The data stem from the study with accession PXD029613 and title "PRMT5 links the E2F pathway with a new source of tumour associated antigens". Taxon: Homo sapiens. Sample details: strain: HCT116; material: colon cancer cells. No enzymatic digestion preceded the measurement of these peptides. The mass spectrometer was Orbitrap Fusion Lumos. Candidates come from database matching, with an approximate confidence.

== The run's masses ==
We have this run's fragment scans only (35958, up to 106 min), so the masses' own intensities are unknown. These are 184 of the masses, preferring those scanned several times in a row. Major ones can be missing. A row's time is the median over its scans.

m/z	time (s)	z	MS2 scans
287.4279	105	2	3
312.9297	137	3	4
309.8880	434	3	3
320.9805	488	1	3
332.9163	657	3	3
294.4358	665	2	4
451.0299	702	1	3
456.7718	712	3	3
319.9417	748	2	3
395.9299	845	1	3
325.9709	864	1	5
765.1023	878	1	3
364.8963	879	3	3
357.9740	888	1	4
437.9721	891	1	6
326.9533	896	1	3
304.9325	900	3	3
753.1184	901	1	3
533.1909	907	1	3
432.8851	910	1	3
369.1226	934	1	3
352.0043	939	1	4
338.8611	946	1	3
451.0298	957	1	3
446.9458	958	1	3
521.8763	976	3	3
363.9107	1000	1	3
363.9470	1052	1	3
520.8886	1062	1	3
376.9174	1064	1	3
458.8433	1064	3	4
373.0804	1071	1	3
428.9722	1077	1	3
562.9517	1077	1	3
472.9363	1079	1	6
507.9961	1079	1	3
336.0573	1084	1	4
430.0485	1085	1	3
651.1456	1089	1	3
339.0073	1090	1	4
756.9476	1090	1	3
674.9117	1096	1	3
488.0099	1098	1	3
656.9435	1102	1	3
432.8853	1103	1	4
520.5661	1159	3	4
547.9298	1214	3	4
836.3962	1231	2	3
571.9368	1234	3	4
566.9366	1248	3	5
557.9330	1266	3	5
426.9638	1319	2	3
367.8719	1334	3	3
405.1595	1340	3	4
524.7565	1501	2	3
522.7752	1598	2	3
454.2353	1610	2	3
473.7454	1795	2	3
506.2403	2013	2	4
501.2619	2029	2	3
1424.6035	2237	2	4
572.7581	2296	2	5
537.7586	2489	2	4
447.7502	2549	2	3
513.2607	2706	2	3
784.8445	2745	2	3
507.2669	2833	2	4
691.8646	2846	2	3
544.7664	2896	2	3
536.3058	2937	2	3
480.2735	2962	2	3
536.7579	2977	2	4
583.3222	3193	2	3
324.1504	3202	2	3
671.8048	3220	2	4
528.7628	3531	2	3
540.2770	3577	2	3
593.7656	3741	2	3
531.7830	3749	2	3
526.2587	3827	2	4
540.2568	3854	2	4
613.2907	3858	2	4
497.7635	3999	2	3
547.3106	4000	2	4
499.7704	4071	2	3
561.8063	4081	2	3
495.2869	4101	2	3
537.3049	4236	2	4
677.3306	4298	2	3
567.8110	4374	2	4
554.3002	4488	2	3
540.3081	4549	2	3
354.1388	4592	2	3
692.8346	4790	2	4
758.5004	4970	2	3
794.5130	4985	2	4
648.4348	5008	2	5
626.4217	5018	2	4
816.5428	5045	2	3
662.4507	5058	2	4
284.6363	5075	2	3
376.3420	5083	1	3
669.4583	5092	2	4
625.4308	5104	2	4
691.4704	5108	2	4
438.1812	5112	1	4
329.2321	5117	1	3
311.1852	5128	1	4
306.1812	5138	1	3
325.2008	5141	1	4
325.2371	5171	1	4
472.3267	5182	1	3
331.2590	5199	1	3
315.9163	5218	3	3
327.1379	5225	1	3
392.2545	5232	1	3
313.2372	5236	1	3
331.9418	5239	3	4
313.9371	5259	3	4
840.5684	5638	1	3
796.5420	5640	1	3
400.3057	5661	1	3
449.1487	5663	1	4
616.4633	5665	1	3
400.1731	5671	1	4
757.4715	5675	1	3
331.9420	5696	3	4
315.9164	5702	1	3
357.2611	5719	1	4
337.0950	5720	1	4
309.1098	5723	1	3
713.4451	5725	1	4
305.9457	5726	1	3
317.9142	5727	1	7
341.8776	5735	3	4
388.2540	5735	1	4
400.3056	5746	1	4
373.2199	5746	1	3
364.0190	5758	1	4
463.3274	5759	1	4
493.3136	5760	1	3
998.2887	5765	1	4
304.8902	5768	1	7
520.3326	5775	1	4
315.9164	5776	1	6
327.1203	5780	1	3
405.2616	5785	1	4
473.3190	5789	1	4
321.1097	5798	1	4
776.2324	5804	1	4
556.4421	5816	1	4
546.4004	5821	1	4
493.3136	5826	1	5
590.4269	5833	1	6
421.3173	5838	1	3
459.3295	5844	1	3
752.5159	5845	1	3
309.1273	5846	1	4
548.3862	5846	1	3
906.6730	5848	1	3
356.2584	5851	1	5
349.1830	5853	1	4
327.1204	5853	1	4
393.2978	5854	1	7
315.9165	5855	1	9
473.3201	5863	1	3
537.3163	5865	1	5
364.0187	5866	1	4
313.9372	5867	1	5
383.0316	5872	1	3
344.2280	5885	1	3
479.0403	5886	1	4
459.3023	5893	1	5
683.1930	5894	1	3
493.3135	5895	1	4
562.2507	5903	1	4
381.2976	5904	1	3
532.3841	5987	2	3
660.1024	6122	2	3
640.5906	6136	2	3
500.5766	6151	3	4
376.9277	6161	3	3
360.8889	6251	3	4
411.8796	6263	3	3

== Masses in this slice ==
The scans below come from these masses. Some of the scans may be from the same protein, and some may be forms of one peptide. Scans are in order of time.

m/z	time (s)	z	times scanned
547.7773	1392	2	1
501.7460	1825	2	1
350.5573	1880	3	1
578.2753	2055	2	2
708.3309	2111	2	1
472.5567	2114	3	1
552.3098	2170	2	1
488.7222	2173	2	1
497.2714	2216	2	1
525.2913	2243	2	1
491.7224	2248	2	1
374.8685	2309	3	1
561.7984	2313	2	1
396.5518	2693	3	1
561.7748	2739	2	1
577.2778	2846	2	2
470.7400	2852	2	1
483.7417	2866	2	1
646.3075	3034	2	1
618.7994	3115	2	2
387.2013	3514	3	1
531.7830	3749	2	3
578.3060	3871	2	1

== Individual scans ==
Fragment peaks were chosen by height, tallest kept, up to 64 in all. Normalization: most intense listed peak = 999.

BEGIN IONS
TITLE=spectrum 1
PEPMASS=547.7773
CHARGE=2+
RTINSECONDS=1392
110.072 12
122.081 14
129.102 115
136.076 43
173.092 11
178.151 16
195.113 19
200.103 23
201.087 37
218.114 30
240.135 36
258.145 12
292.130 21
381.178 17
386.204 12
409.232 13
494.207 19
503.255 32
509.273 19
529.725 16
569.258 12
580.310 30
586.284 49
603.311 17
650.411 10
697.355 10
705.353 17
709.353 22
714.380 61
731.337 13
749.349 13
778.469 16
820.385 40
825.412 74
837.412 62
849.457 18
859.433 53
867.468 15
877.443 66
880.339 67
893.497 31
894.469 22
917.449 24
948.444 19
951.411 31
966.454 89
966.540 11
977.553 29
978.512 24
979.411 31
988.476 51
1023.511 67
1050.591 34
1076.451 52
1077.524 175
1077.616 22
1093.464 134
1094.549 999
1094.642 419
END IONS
Matches:
1. KEQEAKYQA (confidence 99%)
Assigned peaks:
- prec, 1094.549
- y8, 966.454
- b7, 877.443
- y7, 837.412
- b6, 714.380
- b7-H2O, 859.433
- b8-NH3, 988.476
- b5, 586.284
- imm(Y), 136.076
- y7-NH3, 820.385
- y2-NH3, 201.087
- b2-H2O, 240.135
- b8^2+, 503.255
- y2, 218.114
- y5, 580.310
- y2-H2O, 200.103
- y6, 709.353
- y8-H2O, 948.444
- y4, 509.273
- y3, 381.178
- b5-NH3, 569.258
- b3, 386.204
- b2, 258.145
- b6-NH3, 697.355

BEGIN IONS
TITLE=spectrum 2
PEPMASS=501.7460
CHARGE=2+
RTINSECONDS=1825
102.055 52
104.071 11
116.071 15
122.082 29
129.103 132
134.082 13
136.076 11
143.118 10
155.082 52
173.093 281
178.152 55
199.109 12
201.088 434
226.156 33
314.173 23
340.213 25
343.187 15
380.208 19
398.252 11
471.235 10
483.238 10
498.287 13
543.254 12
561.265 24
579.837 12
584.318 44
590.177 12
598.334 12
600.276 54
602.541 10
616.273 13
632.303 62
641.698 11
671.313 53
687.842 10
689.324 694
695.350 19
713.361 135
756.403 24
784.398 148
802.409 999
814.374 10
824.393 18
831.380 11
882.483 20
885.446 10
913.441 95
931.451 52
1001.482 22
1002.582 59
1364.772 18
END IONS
Matches:
1. AELGARGEEA (confidence 99%)
Assigned peaks:
- y8, 802.409
- y7, 689.324
- b2, 201.088
- a2, 173.093
- b8, 784.398
- b9, 913.441
- y6, 632.303
- y7-H2O, 671.313
- imm(E), 102.055
- y9, 931.451
- a8, 756.403
- y5, 561.265
- b3, 314.173
- b6, 598.334
- y5-H2O, 543.254
- internal LGAR, 398.252
- a9, 885.446

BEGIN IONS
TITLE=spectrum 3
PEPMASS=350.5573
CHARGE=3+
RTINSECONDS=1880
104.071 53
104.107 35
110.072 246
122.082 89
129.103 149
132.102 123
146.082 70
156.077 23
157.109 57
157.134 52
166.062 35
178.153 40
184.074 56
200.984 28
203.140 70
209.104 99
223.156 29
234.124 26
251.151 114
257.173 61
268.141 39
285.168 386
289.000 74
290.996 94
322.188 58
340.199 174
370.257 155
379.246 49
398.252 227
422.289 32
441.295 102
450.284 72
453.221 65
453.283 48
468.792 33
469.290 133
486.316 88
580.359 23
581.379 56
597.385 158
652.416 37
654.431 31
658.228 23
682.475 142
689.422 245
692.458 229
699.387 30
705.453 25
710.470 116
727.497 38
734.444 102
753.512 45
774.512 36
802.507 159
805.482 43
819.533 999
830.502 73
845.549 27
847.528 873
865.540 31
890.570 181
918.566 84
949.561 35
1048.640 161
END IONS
Matches:
1. RQLAKIHAI (confidence 99%)
Assigned peaks:
- a7, 819.533
- b7, 847.528
- b2, 285.168
- imm(H), 110.072
- b6-H2O, 692.458
- b3, 398.252
- a8, 890.570
- y3, 340.199
- b5, 597.385
- a3, 370.257
- a6, 682.475
- b4, 469.290
- y1, 132.102
- b6, 710.470
- internal IH, 251.151
- a4, 441.295
- internal HA, 209.104
- b8, 918.566
- b7-NH3, 830.502
- internal AKIH, 450.284
- y2, 203.140
- a2, 257.173
- y3-H2O, 322.188
- y5, 581.379
- internal KIH, 379.246
- y4, 453.283
- b2-NH3, 268.141
- y6, 652.416
- internal IH-CO, 223.156
- b5-NH3, 580.359

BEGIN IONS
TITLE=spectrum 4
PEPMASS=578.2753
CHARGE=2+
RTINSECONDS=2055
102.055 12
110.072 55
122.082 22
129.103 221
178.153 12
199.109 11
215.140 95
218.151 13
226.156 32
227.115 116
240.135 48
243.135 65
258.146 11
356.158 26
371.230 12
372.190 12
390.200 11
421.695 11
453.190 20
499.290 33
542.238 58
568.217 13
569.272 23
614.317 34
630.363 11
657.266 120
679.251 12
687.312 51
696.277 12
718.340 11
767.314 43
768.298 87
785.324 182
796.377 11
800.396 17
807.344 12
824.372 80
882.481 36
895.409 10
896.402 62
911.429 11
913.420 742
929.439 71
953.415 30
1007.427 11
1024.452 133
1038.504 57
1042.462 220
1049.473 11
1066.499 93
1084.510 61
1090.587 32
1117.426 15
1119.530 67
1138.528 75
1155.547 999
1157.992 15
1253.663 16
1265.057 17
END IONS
Matches:
1. LEKQDWEHA (confidence 99%)
Assigned peaks:
- prec, 1155.547
- y7, 913.420
- y8, 1042.462
- y6, 785.324
- y8-H2O, 1024.452
- y5, 657.266
- y2, 227.115
- a2, 215.140
- b8, 1066.499
- y6-NH3, 768.298
- b7, 929.439
- b2, 243.135
- y7-NH3, 896.402
- y4, 542.238
- a8, 1038.504
- imm(H), 110.072
- internal EK-H2O, 240.135
- y6-H2O, 767.314
- b5, 614.317
- b4, 499.290
- y3, 356.158
- prec-H2O^2+, 569.272
- internal WEH, 453.190
- b6, 800.396
- internal DWEH, 568.217
- imm(E), 102.055
- internal KQD, 372.190
- b3, 371.230
- b8-NH3, 1049.473
- internal EK, 258.146
- b7-H2O, 911.429
- y7-H2O, 895.409

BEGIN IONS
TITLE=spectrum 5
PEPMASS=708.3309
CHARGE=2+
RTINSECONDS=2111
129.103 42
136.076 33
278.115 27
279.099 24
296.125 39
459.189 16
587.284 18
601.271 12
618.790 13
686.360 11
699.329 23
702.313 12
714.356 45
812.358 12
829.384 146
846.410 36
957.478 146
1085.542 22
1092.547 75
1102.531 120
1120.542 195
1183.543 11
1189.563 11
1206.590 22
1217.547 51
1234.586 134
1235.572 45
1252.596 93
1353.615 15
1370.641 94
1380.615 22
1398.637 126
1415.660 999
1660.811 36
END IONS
Matches:
1. NTDRNIDKYNY (confidence 99%)
Assigned peaks:
- prec, 1415.660
- b9, 1120.542
- b8, 957.478
- b7, 829.384
- b10, 1234.586
- b9-H2O, 1102.531
- a9, 1092.547
- b6, 714.356
- y2, 296.125
- imm(Y), 136.076
- y2-H2O, 278.115
- y2-NH3, 279.099
- prec-H2O^2+, 699.329
- y8, 1085.542
- a10, 1206.590
- y4, 587.284
- y3, 459.189
- b7-NH3, 812.358
- y5, 702.313
- b5, 601.271
- a6, 686.360
- y9-NH3, 1183.543

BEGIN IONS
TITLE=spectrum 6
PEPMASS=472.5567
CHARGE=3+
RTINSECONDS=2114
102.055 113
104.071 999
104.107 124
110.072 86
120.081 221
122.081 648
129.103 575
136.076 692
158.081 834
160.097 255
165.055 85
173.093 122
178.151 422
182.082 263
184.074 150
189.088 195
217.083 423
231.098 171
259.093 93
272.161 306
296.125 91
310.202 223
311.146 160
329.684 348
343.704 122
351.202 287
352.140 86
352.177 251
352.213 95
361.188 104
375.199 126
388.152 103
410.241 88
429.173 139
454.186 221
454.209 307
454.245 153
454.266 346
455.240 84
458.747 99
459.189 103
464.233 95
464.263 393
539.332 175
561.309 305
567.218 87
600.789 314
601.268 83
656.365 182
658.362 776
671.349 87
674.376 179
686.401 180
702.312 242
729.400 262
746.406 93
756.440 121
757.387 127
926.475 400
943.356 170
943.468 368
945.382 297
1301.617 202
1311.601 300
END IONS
Same neutral mass as scan 5, at another charge and at about the same time. Recurring here: that scan's b5, y2, y3 and y5.
Matches:
1. NTDRNIDKYNY (confidence 90%)
Assigned peaks:
- imm(Y), 136.076
- y9^2+, 600.789
- y1, 182.082
- y5, 702.312
- y10, 1301.617
- y3, 459.189
- y2, 296.125
- b5, 601.268

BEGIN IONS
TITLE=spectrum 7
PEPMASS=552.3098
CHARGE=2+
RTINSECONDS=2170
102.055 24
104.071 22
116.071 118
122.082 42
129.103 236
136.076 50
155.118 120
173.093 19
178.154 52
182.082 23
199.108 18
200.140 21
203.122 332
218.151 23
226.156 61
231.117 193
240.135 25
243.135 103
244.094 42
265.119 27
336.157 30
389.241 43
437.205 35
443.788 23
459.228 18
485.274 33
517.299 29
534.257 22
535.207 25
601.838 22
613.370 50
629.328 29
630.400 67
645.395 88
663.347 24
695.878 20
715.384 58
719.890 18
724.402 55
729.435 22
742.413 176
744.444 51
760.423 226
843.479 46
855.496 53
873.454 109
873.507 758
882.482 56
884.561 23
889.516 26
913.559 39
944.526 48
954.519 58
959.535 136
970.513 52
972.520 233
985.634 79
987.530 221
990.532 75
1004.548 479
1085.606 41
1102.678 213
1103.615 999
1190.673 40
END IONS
Matches:
1. VMLDKQKEL (confidence 99%)
Assigned peaks:
- prec, 1103.615
- y7, 873.507
- y8, 1004.548
- a2, 203.122
- b8, 972.520
- y6, 760.423
- y8-NH3, 987.530
- b2, 231.117
- y6-H2O, 742.413
- y2-H2O, 243.135
- y5, 645.395
- b8-H2O, 954.519
- b6, 715.384
- y7-H2O, 855.496
- a8, 944.526
- b7, 843.479
- y3, 389.241
- internal LDKQ, 485.274
- y4, 517.299
- imm(E), 102.055
- b4, 459.228

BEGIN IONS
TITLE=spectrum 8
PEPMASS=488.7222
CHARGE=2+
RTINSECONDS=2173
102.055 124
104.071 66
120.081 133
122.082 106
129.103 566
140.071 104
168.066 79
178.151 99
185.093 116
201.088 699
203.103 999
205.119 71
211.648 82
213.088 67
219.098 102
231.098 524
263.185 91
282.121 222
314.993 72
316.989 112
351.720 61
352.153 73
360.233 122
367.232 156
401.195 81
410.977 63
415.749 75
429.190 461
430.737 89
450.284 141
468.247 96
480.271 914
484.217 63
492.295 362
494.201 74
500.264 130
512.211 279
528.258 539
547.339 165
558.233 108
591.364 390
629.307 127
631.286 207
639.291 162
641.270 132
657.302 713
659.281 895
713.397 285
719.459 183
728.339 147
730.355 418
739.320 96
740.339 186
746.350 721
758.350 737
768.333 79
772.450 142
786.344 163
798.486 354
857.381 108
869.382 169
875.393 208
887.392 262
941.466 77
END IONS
Matches:
1. TEGSHFVEA (confidence 99%)
Assigned peaks:
- a2, 203.103
- b6, 659.281
- b7, 758.350
- y7, 746.350
- y2-H2O, 201.088
- b2, 231.098
- internal GSHF, 429.190
- a7, 730.355
- b5, 512.211
- b8, 887.392
- internal GSH, 282.121
- y8, 875.393
- a6, 631.286
- b7-H2O, 740.339
- b8-H2O, 869.382
- y7-H2O, 728.339
- imm(F), 120.081
- b6-H2O, 641.270
- imm(E), 102.055
- y8-H2O, 857.381
- y2, 219.098
- b5-H2O, 494.201
- b2-H2O, 213.088
- a5, 484.217

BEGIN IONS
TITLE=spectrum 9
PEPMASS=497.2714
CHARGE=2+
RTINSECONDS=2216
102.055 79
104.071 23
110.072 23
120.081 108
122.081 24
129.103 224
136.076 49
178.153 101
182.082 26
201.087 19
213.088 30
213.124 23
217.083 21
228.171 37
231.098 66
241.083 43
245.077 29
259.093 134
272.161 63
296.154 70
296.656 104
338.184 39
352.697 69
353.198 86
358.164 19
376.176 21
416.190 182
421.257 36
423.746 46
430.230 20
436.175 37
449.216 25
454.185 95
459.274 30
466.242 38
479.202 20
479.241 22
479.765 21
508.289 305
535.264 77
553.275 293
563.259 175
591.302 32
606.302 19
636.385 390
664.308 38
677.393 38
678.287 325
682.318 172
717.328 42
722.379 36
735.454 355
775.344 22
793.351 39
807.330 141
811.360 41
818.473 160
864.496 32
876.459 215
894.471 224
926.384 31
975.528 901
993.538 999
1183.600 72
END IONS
Matches:
1. EEVKSFRV (confidence 99%)
Assigned peaks:
- prec, 993.538
- y5, 636.385
- y6, 735.454
- y4, 508.289
- b7, 876.459
- b2, 259.093
- imm(F), 120.081
- a1, 102.055
- a2, 231.098
- y7-H2O^2+, 423.746
- b2-H2O, 241.083
- y3, 421.257
- y7, 864.496
- b3, 358.164

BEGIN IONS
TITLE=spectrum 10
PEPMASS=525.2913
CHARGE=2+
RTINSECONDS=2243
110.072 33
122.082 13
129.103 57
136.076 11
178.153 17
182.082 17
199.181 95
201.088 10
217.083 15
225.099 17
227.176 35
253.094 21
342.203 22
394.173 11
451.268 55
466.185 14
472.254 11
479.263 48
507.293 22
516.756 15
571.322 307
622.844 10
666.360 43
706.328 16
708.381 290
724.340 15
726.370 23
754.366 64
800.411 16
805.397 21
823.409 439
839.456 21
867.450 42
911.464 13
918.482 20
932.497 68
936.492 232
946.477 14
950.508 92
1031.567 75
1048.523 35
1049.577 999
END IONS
Matches:
1. LLDHPRAEV (confidence 99%)
Assigned peaks:
- prec, 1049.577
- y7, 823.409
- y5, 571.322
- y6, 708.381
- y8, 936.492
- a2, 199.181
- b8, 932.497
- a4, 451.268
- b4, 479.263
- b2, 227.176
- imm(H), 110.072
- b3, 342.203
- y7-H2O, 805.397
- internal DH, 253.094
- y8-H2O, 918.482
- internal DH-CO, 225.099
- internal AE, 201.088

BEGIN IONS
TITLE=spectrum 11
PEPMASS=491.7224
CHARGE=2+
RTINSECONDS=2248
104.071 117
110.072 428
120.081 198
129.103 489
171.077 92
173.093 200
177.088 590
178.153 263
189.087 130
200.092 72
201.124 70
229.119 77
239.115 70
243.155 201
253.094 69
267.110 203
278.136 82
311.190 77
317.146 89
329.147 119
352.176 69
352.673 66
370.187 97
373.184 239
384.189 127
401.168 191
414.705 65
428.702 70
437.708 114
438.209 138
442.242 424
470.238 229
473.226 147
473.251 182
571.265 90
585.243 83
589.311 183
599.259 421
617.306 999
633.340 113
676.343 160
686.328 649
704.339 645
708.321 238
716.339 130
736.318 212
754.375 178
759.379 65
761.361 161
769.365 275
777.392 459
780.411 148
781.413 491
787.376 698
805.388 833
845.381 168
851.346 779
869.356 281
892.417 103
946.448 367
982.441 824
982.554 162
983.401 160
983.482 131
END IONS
Matches:
1. HEFNAHDL (confidence 99%)
Assigned peaks:
- prec, 982.441
- b7, 851.346
- imm(H), 110.072
- b5, 599.259
- a6, 708.321
- b6, 736.318
- b2, 267.110
- imm(F), 120.081
- y7, 845.381
- y6, 716.339
- y3, 384.189
- a5, 571.265
- y2-H2O, 229.119
- a2, 239.115
Another precursor seems to contribute: RESPFSTSA [z=2] - y2 177.088, y3 278.136, b3 373.184, b4 470.238, b5 617.306, b6 704.339, b7 805.388, b8 892.417

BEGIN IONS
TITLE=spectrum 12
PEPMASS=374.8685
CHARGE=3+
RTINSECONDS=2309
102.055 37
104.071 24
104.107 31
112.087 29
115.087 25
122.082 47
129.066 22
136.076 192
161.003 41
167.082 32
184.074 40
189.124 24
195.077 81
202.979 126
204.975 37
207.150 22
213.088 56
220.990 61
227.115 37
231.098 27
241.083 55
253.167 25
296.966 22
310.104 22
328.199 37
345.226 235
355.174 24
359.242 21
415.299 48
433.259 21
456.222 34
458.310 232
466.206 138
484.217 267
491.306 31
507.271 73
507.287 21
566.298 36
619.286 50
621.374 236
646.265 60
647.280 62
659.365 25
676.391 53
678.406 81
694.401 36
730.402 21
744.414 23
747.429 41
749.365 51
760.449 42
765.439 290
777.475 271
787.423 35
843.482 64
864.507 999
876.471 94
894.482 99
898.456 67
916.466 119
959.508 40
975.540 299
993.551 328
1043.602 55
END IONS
Matches:
1. EESRYLRAV (confidence 99%)
Assigned peaks:
- y7, 864.507
- y8, 993.551
- y8-H2O, 975.540
- y6, 777.475
- b4-H2O, 484.217
- y5, 621.374
- y3, 345.226
- y4, 458.310
- imm(Y), 136.076
- b7-H2O, 916.466
- b5-H2O, 647.280
- b2-H2O, 241.083
- y6-NH3, 760.449
- y3-NH3, 328.199
- a1, 102.055
- imm(R-NH3), 112.087
- a2, 231.098
- y2, 189.124
- internal RYL, 433.259

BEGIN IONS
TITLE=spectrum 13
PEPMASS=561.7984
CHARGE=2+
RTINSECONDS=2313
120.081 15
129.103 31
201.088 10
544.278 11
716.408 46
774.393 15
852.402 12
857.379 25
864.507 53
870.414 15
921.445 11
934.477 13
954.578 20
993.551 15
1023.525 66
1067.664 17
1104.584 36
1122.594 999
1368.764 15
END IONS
Matches:
1. EESRYLRAV (confidence 90%)
Assigned peaks:
- prec, 1122.594
- y7, 864.507
- y8, 993.551
- b7, 934.477

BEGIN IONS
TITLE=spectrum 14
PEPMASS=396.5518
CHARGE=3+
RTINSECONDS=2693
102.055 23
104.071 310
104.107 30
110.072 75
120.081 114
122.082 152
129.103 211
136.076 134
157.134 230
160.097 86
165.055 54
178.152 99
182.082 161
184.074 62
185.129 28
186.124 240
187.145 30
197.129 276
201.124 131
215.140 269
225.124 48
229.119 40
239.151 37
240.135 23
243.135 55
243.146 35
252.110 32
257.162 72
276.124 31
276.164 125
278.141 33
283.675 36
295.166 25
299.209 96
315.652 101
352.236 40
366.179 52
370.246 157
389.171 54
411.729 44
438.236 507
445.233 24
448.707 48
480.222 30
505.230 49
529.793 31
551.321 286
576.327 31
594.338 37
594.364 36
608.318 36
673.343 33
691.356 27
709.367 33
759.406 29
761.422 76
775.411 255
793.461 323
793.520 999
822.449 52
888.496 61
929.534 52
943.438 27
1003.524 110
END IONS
Matches:
1. AIDIHNKTLY (confidence 99%)
Assigned peaks:
- y6, 775.411
- a2, 157.134
- y1, 182.082
- imm(Y), 136.076
- y8, 1003.524
- imm(H), 110.072
- y7, 888.496
- internal DIH, 366.179
- internal DIHN, 480.222
- b2, 185.129
- y2, 295.166

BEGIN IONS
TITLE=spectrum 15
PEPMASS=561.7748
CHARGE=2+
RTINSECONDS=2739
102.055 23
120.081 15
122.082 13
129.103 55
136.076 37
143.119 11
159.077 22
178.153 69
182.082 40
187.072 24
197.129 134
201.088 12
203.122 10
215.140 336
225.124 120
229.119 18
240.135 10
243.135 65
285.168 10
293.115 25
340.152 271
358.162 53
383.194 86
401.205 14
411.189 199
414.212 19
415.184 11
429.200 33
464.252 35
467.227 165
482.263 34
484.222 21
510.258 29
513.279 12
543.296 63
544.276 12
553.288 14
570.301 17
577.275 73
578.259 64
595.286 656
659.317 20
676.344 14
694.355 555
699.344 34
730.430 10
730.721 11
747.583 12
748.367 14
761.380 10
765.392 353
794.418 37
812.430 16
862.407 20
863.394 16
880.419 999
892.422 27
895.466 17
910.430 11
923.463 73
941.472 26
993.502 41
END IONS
Matches:
1. ELDAVQREY (confidence 99%)
Assigned peaks:
- y7, 880.419
- y4, 595.286
- y5, 694.355
- y6, 765.392
- a2, 215.140
- b3-H2O, 340.152
- b4-H2O, 411.189
- y3, 467.227
- b2-H2O, 225.124
- b8-H2O, 923.463
- y4-H2O, 577.275
- b2, 243.135
- y4-NH3, 578.259
- b3, 358.162
- y8, 993.502
- y1, 182.082
- b7-H2O, 794.418
- imm(Y), 136.076
- b4, 429.200
- b5-H2O, 510.258
- b8, 941.472
- y2-H2O, 293.115
- internal DA, 187.072
- a1, 102.055
- internal DA-CO, 159.077
- y7-H2O, 862.407
- internal QRE, 414.212
- internal LD, 229.119
- b7, 812.430
- y7-NH3, 863.394
- a4, 401.205
- y5-H2O, 676.344
- y6-NH3, 748.367
- internal VQRE, 513.279
- internal QR, 285.168

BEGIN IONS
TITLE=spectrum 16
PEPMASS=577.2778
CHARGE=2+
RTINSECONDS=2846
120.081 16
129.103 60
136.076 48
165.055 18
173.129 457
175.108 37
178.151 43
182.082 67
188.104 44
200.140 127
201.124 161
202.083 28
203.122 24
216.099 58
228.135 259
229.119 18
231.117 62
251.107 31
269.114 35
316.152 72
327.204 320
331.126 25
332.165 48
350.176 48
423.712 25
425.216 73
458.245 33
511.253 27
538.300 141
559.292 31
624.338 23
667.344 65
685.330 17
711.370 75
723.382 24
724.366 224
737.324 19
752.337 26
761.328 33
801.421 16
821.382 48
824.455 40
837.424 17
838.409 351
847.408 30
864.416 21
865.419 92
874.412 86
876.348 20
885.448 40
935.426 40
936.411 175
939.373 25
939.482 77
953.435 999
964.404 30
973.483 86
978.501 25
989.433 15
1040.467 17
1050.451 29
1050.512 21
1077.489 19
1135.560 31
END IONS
Matches:
1. SLDNGELRSY (confidence 99%)
Assigned peaks:
- y8, 953.435
- a2, 173.129
- y7, 838.409
- y6, 724.366
- y8-NH3, 936.411
- b2, 201.124
- y4, 538.300
- y3, 425.216
- b3, 316.152
- y1, 182.082
- y5, 667.344
- imm(Y), 136.076
- y7-NH3, 821.382
- b8, 885.448
- y8-H2O, 935.426
- y2, 269.114
- y2-H2O, 251.107
- internal LD, 229.119

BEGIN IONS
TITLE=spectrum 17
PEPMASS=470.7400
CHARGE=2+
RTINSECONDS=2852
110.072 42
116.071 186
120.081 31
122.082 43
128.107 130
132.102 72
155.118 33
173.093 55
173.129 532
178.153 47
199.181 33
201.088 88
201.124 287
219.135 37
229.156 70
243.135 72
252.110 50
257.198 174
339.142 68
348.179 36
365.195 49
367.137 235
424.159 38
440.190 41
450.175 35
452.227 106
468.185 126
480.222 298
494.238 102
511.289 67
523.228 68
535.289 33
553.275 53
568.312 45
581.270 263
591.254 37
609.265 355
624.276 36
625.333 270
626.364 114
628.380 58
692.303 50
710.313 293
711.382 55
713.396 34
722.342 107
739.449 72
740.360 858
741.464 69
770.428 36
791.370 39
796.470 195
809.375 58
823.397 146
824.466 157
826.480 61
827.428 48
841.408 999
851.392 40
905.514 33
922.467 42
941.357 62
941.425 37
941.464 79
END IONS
Matches:
1. VTDGGHLEL (confidence 99%)
Assigned peaks:
- y8, 841.408
- y7, 740.360
- a2, 173.129
- b2, 201.124
- y6, 625.333
- internal DGGH, 367.137
- y8-H2O, 823.397
- y7-H2O, 722.342
- y1, 132.102
- y2-H2O, 243.135
- y4, 511.289
- b8, 809.375
- internal GGH, 252.110
- internal GGHL, 365.195
- y5, 568.312
- imm(H), 110.072
- b8-H2O, 791.370

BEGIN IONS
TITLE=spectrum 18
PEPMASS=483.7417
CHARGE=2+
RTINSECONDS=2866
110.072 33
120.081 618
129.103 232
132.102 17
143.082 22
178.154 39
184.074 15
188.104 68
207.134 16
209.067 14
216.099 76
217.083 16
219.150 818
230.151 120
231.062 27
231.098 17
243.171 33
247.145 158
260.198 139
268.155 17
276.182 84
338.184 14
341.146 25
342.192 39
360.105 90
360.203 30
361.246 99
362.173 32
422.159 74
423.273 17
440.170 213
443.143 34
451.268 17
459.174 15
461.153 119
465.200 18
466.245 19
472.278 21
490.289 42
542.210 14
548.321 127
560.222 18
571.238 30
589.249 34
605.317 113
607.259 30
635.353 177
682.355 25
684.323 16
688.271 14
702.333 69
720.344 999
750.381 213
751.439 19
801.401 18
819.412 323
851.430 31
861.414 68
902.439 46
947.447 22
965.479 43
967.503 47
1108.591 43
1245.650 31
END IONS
Matches:
1. FVDDETKL (confidence 99%)
Assigned peaks:
- y6, 720.344
- a2, 219.150
- imm(F), 120.081
- y7, 819.412
- b2, 247.145
- y2, 260.198
- internal TK, 230.151
- internal DDET, 461.153
- y5, 605.317
- y3, 361.246
- internal DDE, 360.105
- y6-H2O, 702.333
- y4, 490.289
- y2-NH3, 243.171
- b3, 362.173
- internal DD, 231.062
- y4-H2O, 472.278
- y7-H2O, 801.401
- y1, 132.102
- internal ET, 231.098
- internal VDDE, 459.174
Another precursor seems to contribute: NTDSPLRY [z=2] - b2 216.099, y2 338.184, y3 451.268, y4 548.321, y5 635.353, y6 750.381, y7 851.430

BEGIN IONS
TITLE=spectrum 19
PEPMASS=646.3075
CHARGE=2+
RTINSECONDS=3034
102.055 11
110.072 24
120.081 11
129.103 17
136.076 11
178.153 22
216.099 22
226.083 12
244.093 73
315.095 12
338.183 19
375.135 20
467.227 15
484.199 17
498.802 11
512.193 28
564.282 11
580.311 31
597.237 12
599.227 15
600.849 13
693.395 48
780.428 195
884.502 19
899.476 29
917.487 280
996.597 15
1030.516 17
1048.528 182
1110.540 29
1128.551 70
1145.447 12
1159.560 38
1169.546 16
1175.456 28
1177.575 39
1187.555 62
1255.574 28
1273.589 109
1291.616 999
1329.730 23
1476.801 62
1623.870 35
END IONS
Matches:
1. NEMHSLLERY (confidence 99%)
Assigned peaks:
- prec, 1291.616
- y7, 917.487
- y6, 780.428
- y8, 1048.528
- b2, 244.093
- y5, 693.395
- y9, 1177.575
- y9-H2O, 1159.560
- y4, 580.311
- b9, 1110.540
- y7-H2O, 899.476
- b4, 512.193
- imm(H), 110.072
- a2, 216.099
- b3, 375.135
- y2, 338.183
- a4, 484.199
- y8-H2O, 1030.516
- b5, 599.227
- y3, 467.227
- b2-H2O, 226.083
- imm(E), 102.055
- imm(Y), 136.076

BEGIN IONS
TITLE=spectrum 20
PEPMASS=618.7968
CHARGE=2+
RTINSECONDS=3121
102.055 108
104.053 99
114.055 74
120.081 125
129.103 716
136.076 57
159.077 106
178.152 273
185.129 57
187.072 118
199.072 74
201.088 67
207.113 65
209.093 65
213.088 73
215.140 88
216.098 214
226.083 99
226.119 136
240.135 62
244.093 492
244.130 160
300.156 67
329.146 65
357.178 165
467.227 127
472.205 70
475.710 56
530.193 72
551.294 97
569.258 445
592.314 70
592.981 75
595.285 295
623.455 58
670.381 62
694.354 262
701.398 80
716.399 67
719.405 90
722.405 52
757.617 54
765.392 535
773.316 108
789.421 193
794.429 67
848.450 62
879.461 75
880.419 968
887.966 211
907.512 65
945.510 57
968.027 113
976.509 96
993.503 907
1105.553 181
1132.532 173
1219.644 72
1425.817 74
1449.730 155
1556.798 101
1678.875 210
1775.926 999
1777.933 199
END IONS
Against scan 15, this peptide measures about 114.04 Da heavier. Shared peaks include scan 15's y3, y4, y5, y6, y7 and y8. Moved by the same mass: scan 15's b2 to 357.178 (b3 here), b3 to 472.205 (b4 here).
Matches:
1. NELDAVQREY (confidence 99%)
Assigned peaks:
- y7, 880.419
- y8, 993.503
- y6, 765.392
- b2, 244.093
- y4, 595.285
- y5, 694.354
- a2, 216.098
- b3, 357.178
- y3, 467.227
- imm(E), 102.055
- b2-H2O, 226.083
- b4, 472.205
- internal LDA, 300.156
- imm(Y), 136.076

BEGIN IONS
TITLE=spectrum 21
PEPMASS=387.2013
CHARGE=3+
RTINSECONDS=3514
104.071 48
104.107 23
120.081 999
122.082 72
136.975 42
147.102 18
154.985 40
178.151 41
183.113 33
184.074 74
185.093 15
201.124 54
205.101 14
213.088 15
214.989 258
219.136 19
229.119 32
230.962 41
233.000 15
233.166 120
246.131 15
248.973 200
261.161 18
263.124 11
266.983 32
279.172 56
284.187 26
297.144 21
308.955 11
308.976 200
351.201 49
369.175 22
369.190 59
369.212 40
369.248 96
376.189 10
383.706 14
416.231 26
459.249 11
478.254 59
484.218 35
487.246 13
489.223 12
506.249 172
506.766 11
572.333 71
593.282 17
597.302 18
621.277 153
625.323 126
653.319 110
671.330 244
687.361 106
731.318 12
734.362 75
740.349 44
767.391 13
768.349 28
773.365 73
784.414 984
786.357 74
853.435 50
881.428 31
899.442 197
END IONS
Matches:
1. FLDPDRHFL (confidence 99%)
Assigned peaks:
- imm(F), 120.081
- y6, 784.414
- y7, 899.442
- internal PDRH, 506.249
- a2, 233.166
- internal PDRHF, 653.319
- y5, 687.361
- y4, 572.333
- internal PDR, 369.190
- y2, 279.172
- internal LD-CO, 201.124
- a7, 853.435
- internal DPDR, 484.218
- internal LD, 229.119
- b7, 881.428
- y3, 416.231
- b2, 261.161
- internal DP-CO, 185.093
- internal DP, 213.088
- y6-H2O^2+, 383.706
- y6-NH3, 767.391
- y8^2+, 506.766
- b3, 376.189

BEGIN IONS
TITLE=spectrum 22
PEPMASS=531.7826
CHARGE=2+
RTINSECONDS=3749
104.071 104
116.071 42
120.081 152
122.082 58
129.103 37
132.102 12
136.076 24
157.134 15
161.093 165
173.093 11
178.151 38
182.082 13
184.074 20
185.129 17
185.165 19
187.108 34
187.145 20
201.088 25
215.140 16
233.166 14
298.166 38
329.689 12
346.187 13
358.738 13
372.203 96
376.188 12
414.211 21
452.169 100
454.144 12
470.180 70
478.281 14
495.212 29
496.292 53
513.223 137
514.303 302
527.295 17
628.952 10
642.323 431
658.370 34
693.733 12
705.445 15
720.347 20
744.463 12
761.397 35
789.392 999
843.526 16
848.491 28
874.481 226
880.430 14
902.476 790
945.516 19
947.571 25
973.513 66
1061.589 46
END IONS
Matches:
1. REQIDFLAA (confidence 99%)
Assigned peaks:
- b6, 789.392
- b7, 902.476
- b5, 642.323
- a7, 874.481
- y2, 161.093
- imm(F), 120.081
- b8, 973.513
- a6, 761.397
- b3, 414.211
- a8, 945.516
- b4, 527.295
- internal LA, 185.129
- internal LA-CO, 157.134
- internal IDF, 376.188

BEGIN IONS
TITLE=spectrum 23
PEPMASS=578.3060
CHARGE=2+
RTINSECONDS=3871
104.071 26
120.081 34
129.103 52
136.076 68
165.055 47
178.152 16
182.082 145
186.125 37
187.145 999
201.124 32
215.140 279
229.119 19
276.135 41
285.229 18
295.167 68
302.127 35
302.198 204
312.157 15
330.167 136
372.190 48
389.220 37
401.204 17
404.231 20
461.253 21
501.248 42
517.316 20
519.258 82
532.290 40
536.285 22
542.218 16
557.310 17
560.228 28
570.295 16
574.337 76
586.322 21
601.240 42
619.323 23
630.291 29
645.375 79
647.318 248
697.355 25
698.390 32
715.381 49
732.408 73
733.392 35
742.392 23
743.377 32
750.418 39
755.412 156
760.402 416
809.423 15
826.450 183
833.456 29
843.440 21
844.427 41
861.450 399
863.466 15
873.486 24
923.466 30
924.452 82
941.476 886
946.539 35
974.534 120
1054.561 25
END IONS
Matches:
1. TLDAGKFQIY (confidence 99%)
Assigned peaks:
- a2, 187.145
- y8, 941.476
- b8, 861.450
- b2, 215.140
- y7, 826.450
- y6, 755.412
- y1, 182.082
- b3, 330.167
- b9, 974.534
- y8-NH3, 924.452
- y2, 295.167
- imm(Y), 136.076
- b7-H2O, 715.381
- internal DAGK, 372.190
- b8-NH3, 844.427
- internal FQ, 276.135
- internal GK, 186.125
- internal FQI, 389.220
- a9, 946.539
- b7, 733.392
- imm(F), 120.081
- y5, 698.390
- internal LD-CO, 201.124
- y8-H2O, 923.466
- a8, 833.456
- y9, 1054.561
- b6, 586.322
- b8-H2O, 843.440
- internal GKFQ, 461.253
- internal KFQI, 517.316
- internal KFQ, 404.231
- internal LD, 229.119
- b4, 401.204
- y4, 570.295
- b3-H2O, 312.157
- y7-NH3, 809.423

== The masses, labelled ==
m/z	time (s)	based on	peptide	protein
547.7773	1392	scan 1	KEQEAKYQA	SNAP29
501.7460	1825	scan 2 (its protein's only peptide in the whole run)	AELGARGEEA	DNPH1 (rests on one peptide)
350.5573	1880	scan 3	RQLAKIHAI	ETNK1
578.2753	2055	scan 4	LEKQDWEHA	STAT1
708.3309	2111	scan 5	NTDRNIDKYNY	TASOR
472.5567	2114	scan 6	NTDRNIDKYNY	TASOR
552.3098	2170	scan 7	VMLDKQKEL	STAT1
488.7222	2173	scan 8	TEGSHFVEA	MFN1
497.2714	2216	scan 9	EEVKSFRV	ETNK1
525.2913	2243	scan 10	LLDHPRAEV	ARVCF
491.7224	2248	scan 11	HEFNAHDL	DHX40
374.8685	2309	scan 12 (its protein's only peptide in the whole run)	EESRYLRAV	CREBZF (rests on one peptide)
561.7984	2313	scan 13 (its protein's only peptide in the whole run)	EESRYLRAV	CREBZF (rests on one peptide)
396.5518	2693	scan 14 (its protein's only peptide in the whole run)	AIDIHNKTLY	ERG28 (rests on one peptide)
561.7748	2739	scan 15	ELDAVQREY	NDC80
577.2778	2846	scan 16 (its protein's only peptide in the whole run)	SLDNGELRSY	NSFL1C (rests on one peptide)
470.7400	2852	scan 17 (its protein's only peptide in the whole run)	VTDGGHLEL	PRKCH (rests on one peptide)
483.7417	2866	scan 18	FVDDETKL	DDX39A (or a close relative)
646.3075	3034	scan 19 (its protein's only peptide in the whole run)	NEMHSLLERY	NEDD1 (rests on one peptide)
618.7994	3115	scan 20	NELDAVQREY	NDC80
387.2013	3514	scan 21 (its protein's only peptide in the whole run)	FLDPDRHFL	FAM83H (rests on one peptide)
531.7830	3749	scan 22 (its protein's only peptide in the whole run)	REQIDFLAA	MISP (rests on one peptide)
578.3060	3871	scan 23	TLDAGKFQIY	DHX15

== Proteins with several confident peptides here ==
- Scans 3 and 9: 2 peptides of Ethanolamine kinase 1 (ETNK1, Q9HBU6). These scans cover residues 181-188 and 232-240 of its 452 residues.
- Scans 4 and 7: 2 peptides of Signal transducer and activator of transcription 1-alpha/beta (STAT1, P42224). These scans cover residues 38-46 and 134-142 of its 750 residues.
- Scans 15 and 20: 2 peptides of Kinetochore protein NDC80 homolog (NDC80, O14777). These scans cover residues 555-564 of its 642 residues.